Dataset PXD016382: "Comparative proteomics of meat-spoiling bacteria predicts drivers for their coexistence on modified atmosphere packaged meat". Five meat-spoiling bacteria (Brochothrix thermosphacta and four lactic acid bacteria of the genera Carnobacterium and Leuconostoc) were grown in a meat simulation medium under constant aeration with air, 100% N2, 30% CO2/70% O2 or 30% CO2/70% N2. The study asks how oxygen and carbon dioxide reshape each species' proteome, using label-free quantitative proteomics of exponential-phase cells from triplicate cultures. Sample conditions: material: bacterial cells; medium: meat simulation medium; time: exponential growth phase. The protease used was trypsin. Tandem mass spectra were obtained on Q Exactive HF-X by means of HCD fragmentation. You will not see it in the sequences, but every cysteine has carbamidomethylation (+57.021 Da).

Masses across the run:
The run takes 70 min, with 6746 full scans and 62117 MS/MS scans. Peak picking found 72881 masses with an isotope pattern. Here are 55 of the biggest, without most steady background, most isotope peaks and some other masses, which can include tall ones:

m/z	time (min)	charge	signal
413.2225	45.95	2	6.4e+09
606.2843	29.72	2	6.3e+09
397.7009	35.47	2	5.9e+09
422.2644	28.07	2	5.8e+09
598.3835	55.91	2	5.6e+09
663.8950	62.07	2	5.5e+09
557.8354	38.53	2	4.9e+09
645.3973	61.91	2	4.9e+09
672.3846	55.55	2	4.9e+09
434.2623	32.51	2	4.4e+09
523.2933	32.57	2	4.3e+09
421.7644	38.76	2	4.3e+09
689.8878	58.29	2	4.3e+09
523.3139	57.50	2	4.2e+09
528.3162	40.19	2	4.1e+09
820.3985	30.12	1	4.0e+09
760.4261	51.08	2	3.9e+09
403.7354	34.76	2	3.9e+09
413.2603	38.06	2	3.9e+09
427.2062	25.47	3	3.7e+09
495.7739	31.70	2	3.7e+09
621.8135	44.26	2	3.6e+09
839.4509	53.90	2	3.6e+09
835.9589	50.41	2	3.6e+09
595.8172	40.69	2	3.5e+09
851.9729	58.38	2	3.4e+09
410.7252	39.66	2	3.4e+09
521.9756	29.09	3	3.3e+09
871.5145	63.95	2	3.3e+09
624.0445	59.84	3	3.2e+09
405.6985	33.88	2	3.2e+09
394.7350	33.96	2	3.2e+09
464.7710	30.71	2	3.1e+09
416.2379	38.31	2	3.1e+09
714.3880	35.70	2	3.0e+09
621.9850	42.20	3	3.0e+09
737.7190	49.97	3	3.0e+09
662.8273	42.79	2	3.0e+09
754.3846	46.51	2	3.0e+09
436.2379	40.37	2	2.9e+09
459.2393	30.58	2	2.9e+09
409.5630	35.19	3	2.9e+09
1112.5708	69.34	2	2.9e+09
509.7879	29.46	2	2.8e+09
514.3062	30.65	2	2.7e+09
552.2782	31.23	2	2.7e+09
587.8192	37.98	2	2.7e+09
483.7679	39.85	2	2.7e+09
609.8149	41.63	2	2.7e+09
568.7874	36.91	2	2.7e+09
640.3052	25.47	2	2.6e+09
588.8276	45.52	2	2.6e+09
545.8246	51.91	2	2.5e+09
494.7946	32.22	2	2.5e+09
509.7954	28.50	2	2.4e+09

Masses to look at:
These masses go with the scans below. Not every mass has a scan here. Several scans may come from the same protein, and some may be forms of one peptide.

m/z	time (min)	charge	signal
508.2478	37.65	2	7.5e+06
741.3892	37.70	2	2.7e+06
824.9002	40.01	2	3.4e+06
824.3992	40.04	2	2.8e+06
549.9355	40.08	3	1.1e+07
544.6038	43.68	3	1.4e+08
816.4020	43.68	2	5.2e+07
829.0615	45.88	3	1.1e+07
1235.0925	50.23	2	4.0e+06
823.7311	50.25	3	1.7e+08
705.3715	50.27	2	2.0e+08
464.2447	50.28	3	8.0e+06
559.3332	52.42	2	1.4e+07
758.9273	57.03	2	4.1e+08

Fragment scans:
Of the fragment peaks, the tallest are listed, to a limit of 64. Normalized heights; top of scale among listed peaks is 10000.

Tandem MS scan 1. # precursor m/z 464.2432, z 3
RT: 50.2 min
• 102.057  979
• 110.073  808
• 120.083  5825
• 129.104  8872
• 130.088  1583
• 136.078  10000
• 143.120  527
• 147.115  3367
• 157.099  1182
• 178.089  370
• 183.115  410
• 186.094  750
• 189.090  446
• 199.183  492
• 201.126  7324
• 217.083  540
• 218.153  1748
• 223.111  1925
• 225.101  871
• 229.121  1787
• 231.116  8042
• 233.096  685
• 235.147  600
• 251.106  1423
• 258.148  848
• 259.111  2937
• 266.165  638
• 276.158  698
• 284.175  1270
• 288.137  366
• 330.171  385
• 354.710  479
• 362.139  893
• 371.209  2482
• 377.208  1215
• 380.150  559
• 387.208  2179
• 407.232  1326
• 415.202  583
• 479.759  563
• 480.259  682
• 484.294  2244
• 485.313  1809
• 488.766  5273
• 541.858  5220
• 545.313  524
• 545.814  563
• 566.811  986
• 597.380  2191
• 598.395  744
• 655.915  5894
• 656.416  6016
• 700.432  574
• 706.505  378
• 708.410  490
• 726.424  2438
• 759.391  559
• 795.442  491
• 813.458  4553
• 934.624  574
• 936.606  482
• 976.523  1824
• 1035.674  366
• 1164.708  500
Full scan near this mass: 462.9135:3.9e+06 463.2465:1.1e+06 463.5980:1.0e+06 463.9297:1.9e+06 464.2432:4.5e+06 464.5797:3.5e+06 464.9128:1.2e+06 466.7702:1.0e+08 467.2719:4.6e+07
Peak labels: 147.115 = y1 | 284.175 = y2 | 371.209 = y3 | 484.294 = y4 | 597.380 = y5 | 726.424 = y6 | 813.458 = y7 | 407.232 = y7(2+) | 976.523 = y8 | 488.766 = y8(2+) | 566.811 = y10(2+) | 259.111 = b2 | 415.202 = b4 | 129.104 = y1-H2O | 130.088 = y1-NH3 | 266.165 = y2-H2O | 708.410 = y6-H2O | 354.710 = y6-H2O(2+) | 795.442 = y7-H2O | 479.759 = y8-H2O(2+) | 231.116 = a2 | 288.137 = a3 | 387.208 = a4 | 157.099 = GV internal | 183.115 = LS-H2O internal | 189.090 = SE-CO internal | 201.126 = LS internal | 217.083 = SE internal | 223.111 = YS-CO internal | 225.101 = SH internal | 233.096 = YS-H2O internal | 251.106 = YS internal | 330.171 = SEL internal | 362.139 = YSE-H2O internal | 380.150 = YSE internal | 102.057 = immonium E | 110.073 = immonium H | 120.083 = immonium F | 136.078 = immonium Y | 480.259 = y8-H2O(2+)+i
Candidate: [-18.0106]-EFGVYSELLSHK - 75%

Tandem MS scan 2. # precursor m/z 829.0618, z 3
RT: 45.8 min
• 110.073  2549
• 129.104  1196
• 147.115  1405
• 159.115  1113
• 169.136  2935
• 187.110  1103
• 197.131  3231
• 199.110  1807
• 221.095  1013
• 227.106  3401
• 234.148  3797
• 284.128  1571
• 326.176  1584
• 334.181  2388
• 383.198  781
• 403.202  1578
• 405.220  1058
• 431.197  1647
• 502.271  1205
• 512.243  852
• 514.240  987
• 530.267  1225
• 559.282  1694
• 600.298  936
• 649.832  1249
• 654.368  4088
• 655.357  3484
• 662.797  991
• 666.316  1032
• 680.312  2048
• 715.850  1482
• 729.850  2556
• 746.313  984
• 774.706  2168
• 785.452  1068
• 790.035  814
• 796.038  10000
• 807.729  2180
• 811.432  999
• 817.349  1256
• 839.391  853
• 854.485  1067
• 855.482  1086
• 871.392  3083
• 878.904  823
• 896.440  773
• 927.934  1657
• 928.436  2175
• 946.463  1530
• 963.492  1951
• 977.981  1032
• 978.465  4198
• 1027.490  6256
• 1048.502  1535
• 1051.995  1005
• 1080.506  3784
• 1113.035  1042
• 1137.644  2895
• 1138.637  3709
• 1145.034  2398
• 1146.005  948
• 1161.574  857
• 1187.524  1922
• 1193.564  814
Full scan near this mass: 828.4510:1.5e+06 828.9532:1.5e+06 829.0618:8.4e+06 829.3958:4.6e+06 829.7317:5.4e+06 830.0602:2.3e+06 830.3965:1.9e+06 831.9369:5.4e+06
Peak labels: 147.115 = y1 | 234.148 = y2 | 512.243 = y4 | 746.313 = y6 | 817.349 = y7 | 1027.490 = y9 | 1187.524 = y10 | 662.797 = y11(2+) | 871.392 = y16(2+) | 927.934 = y17(2+) | 1051.995 = y19(2+) | 1080.506 = y20(2+) | 1145.034 = y21(2+) | 1193.564 = y22(2+) | 796.038 = y22(3+) | 197.131 = b2 | 326.176 = b3 | 383.198 = b4 | 530.267 = b5 | 649.832 = b13(2+) | 729.850 = b14(2+) | 129.104 = y1-H2O | 963.492 = y9-CH4SO | 839.391 = y16-CH4SO(2+) | 1048.502 = y20-CH4SO(2+) | 1113.035 = y21-CH4SO(2+) | 978.465 = b19-H2O(2+) | 169.136 = a2 | 502.271 = a5 | 807.729 = p-CH4SO(3+) | 199.110 = PE-CO internal | 227.106 = PE internal | 284.128 = PEG internal | 431.197 = PEGF internal | 110.073 = immonium H | 928.436 = y17(2+)+i
Candidate: VPEGFTISATSAHCPIASM[+15.9949]YDSK - 99%
Probably co-isolated: GYIANPSVSLPPNAAGK, charge 2, m/z 828.45; its peaks: 221.095 = b2 | 334.181 = b3 | 405.220 = b4 | 654.368 = y7 | 854.485 = y9 | 1137.644 = y12

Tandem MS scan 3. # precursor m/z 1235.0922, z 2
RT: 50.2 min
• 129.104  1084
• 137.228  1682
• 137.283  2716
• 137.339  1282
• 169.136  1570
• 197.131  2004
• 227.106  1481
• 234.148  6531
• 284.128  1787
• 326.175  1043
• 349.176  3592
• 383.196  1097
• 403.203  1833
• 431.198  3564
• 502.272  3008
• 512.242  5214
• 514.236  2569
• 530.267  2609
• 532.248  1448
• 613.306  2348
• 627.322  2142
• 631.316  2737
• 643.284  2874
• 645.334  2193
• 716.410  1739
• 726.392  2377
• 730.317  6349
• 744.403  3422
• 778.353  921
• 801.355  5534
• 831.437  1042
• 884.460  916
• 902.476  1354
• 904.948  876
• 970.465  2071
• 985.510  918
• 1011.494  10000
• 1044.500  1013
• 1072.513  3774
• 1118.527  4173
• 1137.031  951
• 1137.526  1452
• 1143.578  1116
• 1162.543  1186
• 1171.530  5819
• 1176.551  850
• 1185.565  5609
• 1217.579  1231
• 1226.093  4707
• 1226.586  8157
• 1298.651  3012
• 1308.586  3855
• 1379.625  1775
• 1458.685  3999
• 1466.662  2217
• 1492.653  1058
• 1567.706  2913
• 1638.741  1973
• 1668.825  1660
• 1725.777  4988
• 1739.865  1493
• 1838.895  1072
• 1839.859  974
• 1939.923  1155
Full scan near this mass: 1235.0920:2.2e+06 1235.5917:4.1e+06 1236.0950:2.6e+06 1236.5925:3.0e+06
Relative to scan 2, the neutral mass is about 15.99 Da lighter. The peaks in common include scan 2's b2, b3, b4, b5, y2 and y4. Moved by the same mass, divided by the ion's charge: scan 2's y6 to 730.317, y7 to 801.355, y9 to 1011.494, y10 to 1171.530, y20(2+) to 1072.513.
Peak labels: 234.148 = y2 | 349.176 = y3 | 512.242 = y4 | 643.284 = y5 | 730.317 = y6 | 801.355 = y7 | 1011.494 = y9 | 1171.530 = y10 | 1308.586 = y11 | 1379.625 = y12 | 1466.662 = y13 | 1567.706 = y14 | 1638.741 = y15 | 1725.777 = y16 | 1939.923 = y18 | 970.465 = y18(2+) | 1072.513 = y20(2+) | 1137.031 = y21(2+) | 1185.565 = y22(2+) | 197.131 = b2 | 326.175 = b3 | 383.196 = b4 | 530.267 = b5 | 631.316 = b6 | 744.403 = b7 | 831.437 = b8 | 902.476 = b9 | 1298.651 = b13 | 1458.685 = b14 | 1668.825 = b16 | 1739.865 = b17 | 1118.527 = b21(2+) | 129.104 = y1-H2O | 1176.551 = y22-H2O(2+) | 613.306 = b6-H2O | 726.392 = b7-H2O | 884.460 = b9-H2O | 985.510 = b10-H2O | 1143.578 = b12-H2O | 904.948 = b18-H2O(2+) | 169.136 = a2 | 502.272 = a5 | 716.410 = a7 | 1226.093 = p-H2O(2+) | 1226.586 = p-NH3(2+) | 227.106 = PE internal | 284.128 = PEG internal | 431.198 = PEGF internal | 532.248 = PEGFT internal | 645.334 = PEGFTI internal | 1137.526 = y21(2+)+i
Candidate: VPEGFTISATSAHCPIASMYDSK - 99%

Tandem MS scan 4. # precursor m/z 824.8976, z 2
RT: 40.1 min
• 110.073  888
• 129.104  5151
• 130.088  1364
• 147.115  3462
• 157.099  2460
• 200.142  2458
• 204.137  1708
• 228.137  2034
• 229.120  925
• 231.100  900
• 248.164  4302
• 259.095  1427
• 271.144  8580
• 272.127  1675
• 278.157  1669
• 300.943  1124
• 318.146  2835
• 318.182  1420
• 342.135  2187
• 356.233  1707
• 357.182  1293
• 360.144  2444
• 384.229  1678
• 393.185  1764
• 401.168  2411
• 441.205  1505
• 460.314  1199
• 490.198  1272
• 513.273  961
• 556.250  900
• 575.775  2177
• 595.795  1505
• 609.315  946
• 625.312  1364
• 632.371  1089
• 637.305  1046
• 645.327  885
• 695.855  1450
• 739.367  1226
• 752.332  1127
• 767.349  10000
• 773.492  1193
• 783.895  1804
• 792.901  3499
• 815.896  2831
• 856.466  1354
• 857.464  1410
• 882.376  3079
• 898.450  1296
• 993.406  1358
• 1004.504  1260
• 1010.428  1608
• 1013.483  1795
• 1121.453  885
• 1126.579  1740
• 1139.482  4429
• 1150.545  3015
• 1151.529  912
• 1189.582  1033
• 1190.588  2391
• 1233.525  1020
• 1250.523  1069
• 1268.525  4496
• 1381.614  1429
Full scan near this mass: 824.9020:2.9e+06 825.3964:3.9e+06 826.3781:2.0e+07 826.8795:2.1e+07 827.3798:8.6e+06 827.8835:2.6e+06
Peak labels: 147.115 = y1 | 248.164 = y2 | 460.314 = y4 | 632.371 = y6 | 856.466 = y8 | 1189.582 = y10 | 259.095 = b2 | 360.144 = b3 | 129.104 = y1-H2O | 130.088 = y1-NH3 | 342.135 = b3-H2O | 441.205 = b4-H2O | 231.100 = a2 | 110.073 = immonium H | 857.464 = y8+i | 1190.588 = y10+i
Candidate: EETVWM[+15.9949]SHGDLVTK at M+1 - 95%

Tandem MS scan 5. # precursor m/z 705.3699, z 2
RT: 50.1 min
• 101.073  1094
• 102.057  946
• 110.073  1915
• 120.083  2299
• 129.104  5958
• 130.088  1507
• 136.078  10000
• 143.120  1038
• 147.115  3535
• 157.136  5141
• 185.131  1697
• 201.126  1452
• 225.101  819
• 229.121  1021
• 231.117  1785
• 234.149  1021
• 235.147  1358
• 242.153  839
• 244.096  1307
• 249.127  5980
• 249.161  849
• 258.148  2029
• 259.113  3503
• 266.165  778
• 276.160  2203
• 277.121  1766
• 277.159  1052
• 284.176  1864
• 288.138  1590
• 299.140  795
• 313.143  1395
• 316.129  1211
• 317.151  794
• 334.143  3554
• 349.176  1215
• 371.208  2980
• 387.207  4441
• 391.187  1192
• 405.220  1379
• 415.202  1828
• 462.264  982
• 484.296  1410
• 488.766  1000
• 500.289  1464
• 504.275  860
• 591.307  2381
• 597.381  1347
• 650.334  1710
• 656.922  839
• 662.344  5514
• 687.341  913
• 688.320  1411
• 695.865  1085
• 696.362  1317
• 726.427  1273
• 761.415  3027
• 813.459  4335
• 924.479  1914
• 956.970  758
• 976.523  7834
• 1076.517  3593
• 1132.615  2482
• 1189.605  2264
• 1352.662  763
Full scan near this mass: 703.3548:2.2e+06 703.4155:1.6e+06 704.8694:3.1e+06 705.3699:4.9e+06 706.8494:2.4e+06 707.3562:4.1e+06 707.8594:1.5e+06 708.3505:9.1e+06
Peak labels: 147.115 = y1 | 284.176 = y2 | 371.208 = y3 | 484.296 = y4 | 597.381 = y5 | 726.427 = y6 | 813.459 = y7 | 976.523 = y8 | 488.766 = y8(2+) | 1132.615 = y10 | 277.121 = b2 | 334.143 = b3 | 129.104 = y1-H2O | 130.088 = y1-NH3 | 266.165 = y2-H2O | 259.113 = b2-H2O | 415.202 = b4-H2O | 102.057 = a1 | 249.127 = a2 | 695.865 = p-H2O(2+) | 696.362 = p-NH3(2+) | 201.126 = LS internal | 225.101 = SH internal | 110.073 = immonium H | 120.083 = immonium F | 136.078 = immonium Y
Candidate: EFGVYSELLSHK at M+1 - 99%

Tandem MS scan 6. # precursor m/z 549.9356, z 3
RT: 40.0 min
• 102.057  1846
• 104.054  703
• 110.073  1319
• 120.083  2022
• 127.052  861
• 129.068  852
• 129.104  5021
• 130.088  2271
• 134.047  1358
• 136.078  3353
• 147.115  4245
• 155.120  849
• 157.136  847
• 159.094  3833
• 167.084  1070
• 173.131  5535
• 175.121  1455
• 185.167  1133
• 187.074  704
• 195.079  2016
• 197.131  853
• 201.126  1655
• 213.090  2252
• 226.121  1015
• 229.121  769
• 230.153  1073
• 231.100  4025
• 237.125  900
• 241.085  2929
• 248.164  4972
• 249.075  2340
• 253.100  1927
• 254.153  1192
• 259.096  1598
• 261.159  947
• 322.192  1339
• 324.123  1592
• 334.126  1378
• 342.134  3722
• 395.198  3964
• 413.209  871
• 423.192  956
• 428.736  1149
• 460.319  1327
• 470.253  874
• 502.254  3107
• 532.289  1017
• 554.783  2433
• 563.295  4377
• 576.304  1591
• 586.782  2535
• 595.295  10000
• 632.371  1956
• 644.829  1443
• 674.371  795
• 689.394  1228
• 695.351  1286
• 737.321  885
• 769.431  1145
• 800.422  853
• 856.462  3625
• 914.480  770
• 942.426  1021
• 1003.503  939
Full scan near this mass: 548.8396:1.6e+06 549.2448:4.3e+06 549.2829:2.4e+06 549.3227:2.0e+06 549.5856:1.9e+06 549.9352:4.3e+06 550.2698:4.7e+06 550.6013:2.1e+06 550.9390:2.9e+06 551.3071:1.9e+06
Peak labels: 147.115 = y1 | 248.164 = y2 | 460.319 = y4 | 632.371 = y6 | 769.431 = y7 | 856.462 = y8 | 428.736 = y8(2+) | 1003.503 = y9 | 502.254 = y9(2+) | 595.295 = y10(2+) | 644.829 = y11(2+) | 695.351 = y12(2+) | 259.096 = b2 | 129.104 = y1-H2O | 130.088 = y1-NH3 | 230.153 = y2-H2O | 470.253 = y9-CH4SO(2+) | 563.295 = y10-CH4SO(2+) | 586.782 = y10-NH3(2+) | 241.085 = b2-H2O | 342.134 = b3-H2O | 102.057 = a1 | 231.100 = a2 | 173.131 = TV-CO internal | 201.126 = TV internal | 229.121 = DL internal | 334.126 = WM[+15.9949] internal | 104.054 = immonium M | 110.073 = immonium H | 159.094 = immonium W
Candidate: EETVWM[+15.9949]SHGDLVTK - 99%

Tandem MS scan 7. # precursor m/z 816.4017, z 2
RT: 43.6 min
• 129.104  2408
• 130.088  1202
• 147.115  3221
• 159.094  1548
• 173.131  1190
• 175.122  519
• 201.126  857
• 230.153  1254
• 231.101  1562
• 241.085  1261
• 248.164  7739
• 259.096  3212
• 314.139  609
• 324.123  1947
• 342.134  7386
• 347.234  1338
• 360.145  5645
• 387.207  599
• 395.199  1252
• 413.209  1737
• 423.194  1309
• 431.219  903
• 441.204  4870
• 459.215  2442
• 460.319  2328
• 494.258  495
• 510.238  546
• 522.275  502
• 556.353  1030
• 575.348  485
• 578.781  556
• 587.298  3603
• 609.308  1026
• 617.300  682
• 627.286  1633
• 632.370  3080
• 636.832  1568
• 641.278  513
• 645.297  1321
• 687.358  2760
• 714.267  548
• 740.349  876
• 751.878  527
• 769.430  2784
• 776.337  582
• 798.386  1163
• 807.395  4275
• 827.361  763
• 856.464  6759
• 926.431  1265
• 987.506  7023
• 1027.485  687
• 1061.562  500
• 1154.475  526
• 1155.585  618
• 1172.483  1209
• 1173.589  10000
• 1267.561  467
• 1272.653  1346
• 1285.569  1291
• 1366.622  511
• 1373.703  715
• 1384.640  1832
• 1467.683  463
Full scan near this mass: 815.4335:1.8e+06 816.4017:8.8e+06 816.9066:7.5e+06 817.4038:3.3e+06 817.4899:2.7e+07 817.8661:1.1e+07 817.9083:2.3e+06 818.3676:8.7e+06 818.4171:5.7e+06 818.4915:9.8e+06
Compared with scan 6, this peptide measures about 16.00 Da lighter. Recurring here: scan 6's b2, y1, y2, y4, y6, y7 and y8. Shifted by that mass, divided by the ion's charge: scan 6's y9 to 987.506, y9(2+) to 494.258, y10(2+) to 587.298, y11(2+) to 636.832, y12(2+) to 687.358.
Peak labels: 147.115 = y1 | 248.164 = y2 | 347.234 = y3 | 460.319 = y4 | 575.348 = y5 | 632.370 = y6 | 769.430 = y7 | 856.464 = y8 | 987.506 = y9 | 494.258 = y9(2+) | 1173.589 = y10 | 587.298 = y10(2+) | 1272.653 = y11 | 636.832 = y11(2+) | 1373.703 = y12 | 687.358 = y12(2+) | 751.878 = y13(2+) | 259.096 = b2 | 360.145 = b3 | 459.215 = b4 | 645.297 = b5 | 776.337 = b6 | 1172.483 = b10 | 1285.569 = b11 | 1384.640 = b12 | 129.104 = y1-H2O | 130.088 = y1-NH3 | 230.153 = y2-H2O | 1155.585 = y10-H2O | 578.781 = y10-NH3(2+) | 241.085 = b2-H2O | 342.134 = b3-H2O | 441.204 = b4-H2O | 627.286 = b5-H2O | 1154.475 = b10-H2O | 1267.561 = b11-H2O | 1366.622 = b12-H2O | 1467.683 = b13-H2O | 231.101 = a2 | 431.219 = a4 | 617.300 = a5 | 807.395 = p-H2O(2+) | 173.131 = TV-CO internal | 201.126 = TV internal | 387.207 = TVW internal | 159.094 = immonium W
Candidate: EETVWMSHGDLVTK - 99%

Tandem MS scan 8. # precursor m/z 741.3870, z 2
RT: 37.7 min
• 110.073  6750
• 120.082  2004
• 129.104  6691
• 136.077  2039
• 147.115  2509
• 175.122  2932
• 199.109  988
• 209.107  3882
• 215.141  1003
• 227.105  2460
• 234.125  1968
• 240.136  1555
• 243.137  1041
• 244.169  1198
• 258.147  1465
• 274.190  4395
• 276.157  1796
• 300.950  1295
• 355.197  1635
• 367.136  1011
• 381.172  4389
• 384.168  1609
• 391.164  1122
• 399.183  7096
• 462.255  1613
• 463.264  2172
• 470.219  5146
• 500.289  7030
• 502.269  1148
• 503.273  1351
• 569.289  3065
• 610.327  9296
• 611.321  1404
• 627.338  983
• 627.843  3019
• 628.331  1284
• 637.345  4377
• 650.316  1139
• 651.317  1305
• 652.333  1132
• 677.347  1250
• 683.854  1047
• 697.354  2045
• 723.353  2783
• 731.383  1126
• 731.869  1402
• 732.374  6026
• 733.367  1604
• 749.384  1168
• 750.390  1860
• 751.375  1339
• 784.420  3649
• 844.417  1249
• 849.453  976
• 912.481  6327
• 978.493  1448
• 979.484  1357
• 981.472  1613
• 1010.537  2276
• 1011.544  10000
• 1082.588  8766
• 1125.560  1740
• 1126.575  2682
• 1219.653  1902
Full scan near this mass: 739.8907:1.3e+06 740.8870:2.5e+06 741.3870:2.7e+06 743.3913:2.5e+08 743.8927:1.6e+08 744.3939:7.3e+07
Peak labels: 175.122 = y1 | 274.190 = y2 | 500.289 = y4 | 637.345 = y5 | 784.420 = y6 | 912.481 = y7 | 1011.544 = y8 | 1082.588 = y9 | 1219.653 = y10 | 610.327 = y10(2+) | 683.854 = y11(2+) | 399.183 = b3 | 470.219 = b4 | 569.289 = b5 | 697.354 = b6 | 844.417 = b7 | 981.472 = b8 | 381.172 = b3-H2O | 234.125 = a2 | 732.374 = p-NH3(2+) | 199.109 = PE-CO internal | 209.107 = HA internal | 227.105 = PE internal | 110.073 = immonium H | 120.082 = immonium F
Candidate: NFHAVQFHPEVR at M+1 - 99%

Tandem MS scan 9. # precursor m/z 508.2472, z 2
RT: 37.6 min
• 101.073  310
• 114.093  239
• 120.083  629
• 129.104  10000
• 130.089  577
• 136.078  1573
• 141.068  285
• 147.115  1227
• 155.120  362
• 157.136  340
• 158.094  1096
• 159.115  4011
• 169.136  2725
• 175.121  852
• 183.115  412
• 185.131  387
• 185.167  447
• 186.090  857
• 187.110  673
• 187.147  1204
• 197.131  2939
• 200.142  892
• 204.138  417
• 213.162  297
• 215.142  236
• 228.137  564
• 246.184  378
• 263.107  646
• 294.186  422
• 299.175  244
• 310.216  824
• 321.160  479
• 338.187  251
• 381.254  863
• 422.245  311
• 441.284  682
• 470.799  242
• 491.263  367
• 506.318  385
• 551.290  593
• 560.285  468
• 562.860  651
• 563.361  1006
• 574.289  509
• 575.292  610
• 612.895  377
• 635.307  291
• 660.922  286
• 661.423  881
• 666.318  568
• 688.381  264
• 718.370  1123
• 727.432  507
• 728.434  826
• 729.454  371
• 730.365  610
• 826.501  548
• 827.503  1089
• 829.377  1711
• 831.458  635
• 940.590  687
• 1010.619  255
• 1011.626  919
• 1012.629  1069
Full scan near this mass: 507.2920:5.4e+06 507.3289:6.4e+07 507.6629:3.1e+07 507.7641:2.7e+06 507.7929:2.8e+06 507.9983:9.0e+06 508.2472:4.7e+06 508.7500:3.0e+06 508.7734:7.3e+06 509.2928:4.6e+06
Peak labels: 147.115 = y1 | 294.186 = y2 | 422.245 = y4 | 551.290 = y5 | 666.318 = y6 | 829.377 = y7 | 187.110 = b2 | 129.104 = y1-H2O | 130.089 = y1-NH3 | 159.115 = a2 | 120.083 = immonium F | 136.078 = immonium Y
Candidate: SVYDEGAFK - 95%

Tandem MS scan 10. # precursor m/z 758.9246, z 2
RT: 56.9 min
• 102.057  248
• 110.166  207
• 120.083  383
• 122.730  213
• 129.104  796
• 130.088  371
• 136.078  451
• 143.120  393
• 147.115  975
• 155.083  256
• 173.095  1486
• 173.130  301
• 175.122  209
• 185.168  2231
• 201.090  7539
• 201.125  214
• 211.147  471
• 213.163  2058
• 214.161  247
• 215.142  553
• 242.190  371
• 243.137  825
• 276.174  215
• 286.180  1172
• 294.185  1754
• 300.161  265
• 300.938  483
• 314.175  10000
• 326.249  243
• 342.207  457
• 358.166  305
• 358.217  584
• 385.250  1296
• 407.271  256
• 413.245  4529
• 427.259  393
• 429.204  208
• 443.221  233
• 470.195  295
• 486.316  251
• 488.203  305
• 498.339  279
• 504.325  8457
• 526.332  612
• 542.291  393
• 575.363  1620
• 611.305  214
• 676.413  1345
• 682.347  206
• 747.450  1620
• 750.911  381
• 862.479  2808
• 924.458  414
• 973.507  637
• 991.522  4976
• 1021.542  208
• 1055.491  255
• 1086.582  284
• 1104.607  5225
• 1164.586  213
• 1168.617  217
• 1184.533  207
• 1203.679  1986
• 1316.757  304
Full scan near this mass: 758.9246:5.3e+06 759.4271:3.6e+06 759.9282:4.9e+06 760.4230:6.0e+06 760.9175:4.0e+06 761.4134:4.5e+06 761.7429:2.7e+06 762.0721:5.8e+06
Peak labels: 147.115 = y1 | 294.185 = y2 | 407.271 = y3 | 504.325 = y4 | 575.363 = y5 | 676.413 = y6 | 747.450 = y7 | 862.479 = y8 | 991.522 = y9 | 1104.607 = y10 | 1203.679 = y11 | 1316.757 = y12 | 201.090 = b2 | 314.175 = b3 | 413.245 = b4 | 526.332 = b5 | 129.104 = y1-H2O | 130.088 = y1-NH3 | 276.174 = y2-H2O | 486.316 = y4-H2O | 973.507 = y9-H2O | 173.095 = a2 | 286.180 = a3 | 385.250 = a4 | 498.339 = a5 | 185.168 = IV-CO internal | 211.147 = PL internal | 213.163 = IV internal | 215.142 = EI-CO internal | 243.137 = EI internal | 326.249 = IVI internal | 342.207 = EIV internal | 358.166 = IED internal | 358.217 = PLF internal | 429.204 = IEDA internal | 102.057 = immonium E | 120.083 = immonium F
Candidate: AEIVIEDATAPLFK - 99%

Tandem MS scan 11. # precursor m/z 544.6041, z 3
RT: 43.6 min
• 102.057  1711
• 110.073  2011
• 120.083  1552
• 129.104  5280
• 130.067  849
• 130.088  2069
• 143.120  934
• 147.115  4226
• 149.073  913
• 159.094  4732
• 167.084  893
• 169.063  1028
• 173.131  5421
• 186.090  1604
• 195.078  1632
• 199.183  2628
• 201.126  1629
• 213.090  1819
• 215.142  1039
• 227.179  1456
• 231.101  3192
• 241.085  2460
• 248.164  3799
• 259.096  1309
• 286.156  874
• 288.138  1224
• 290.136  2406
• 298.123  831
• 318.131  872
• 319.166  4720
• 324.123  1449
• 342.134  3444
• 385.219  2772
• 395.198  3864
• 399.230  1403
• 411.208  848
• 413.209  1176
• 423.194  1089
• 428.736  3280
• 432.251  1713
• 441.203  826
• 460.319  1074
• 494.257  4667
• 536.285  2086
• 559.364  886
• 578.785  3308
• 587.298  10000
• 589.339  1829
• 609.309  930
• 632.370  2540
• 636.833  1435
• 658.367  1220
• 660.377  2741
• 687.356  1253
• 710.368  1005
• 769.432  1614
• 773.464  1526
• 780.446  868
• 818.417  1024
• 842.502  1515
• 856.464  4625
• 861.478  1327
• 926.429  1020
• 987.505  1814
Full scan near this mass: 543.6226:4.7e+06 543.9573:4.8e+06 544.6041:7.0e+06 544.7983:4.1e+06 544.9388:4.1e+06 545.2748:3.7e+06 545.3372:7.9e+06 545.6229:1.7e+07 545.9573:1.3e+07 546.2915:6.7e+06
Same neutral mass as scan 7, at another charge and at about the same time. The peaks in common include that scan's y6, y7, y8, y9, y9(2+), y10(2+), y11(2+) and y12(2+).
Peak labels: 147.115 = y1 | 248.164 = y2 | 460.319 = y4 | 632.370 = y6 | 769.432 = y7 | 385.219 = y7(2+) | 856.464 = y8 | 428.736 = y8(2+) | 987.505 = y9 | 494.257 = y9(2+) | 587.298 = y10(2+) | 636.833 = y11(2+) | 687.356 = y12(2+) | 259.096 = b2 | 129.104 = y1-H2O | 130.088 = y1-NH3 | 578.785 = y10-NH3(2+) | 241.085 = b2-H2O | 342.134 = b3-H2O | 441.203 = b4-H2O | 102.057 = a1 | 231.101 = a2 | 173.131 = TV-CO internal | 201.126 = TV internal | 290.136 = WM-CO internal | 318.131 = WM internal | 110.073 = immonium H | 159.094 = immonium W
Candidate: EETVWMSHGDLVTK - 99%

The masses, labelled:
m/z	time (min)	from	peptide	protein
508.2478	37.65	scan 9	SVYDEGAFK	guaA
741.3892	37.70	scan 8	NFHAVQFHPEVR at M+1	guaA
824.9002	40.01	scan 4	EETVWM[+15.9949]SHGDLVTK at M+1	guaA
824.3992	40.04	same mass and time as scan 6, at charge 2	EETVWM[+15.9949]SHGDLVTK	guaA
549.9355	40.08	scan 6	EETVWM[+15.9949]SHGDLVTK	guaA
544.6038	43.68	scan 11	EETVWMSHGDLVTK	guaA
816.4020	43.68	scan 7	EETVWMSHGDLVTK	guaA
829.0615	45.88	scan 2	VPEGFTISATSAHCPIASM[+15.9949]YDSK	guaA
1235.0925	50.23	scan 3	VPEGFTISATSAHCPIASMYDSK	guaA
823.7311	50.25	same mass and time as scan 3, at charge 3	VPEGFTISATSAHCPIASMYDSK	guaA
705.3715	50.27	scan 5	EFGVYSELLSHK at M+1	guaA
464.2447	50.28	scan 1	[-18.0106]-EFGVYSELLSHK (uncertain)	guaA, if the peptide is right
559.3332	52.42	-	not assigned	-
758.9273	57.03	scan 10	AEIVIEDATAPLFK	guaA

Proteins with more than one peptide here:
- Scans 2, 3, 4, 5, 6, 7, 8, 9, 10 and 11: 6 peptides of GMP synthase [glutamine-hydrolyzing] (guaA, A0A5F0MV55). These scans cover residues 26-37, 59-67, 108-121, 126-162 and 164-175 of its 512 residues. Scan 1 may belong here too.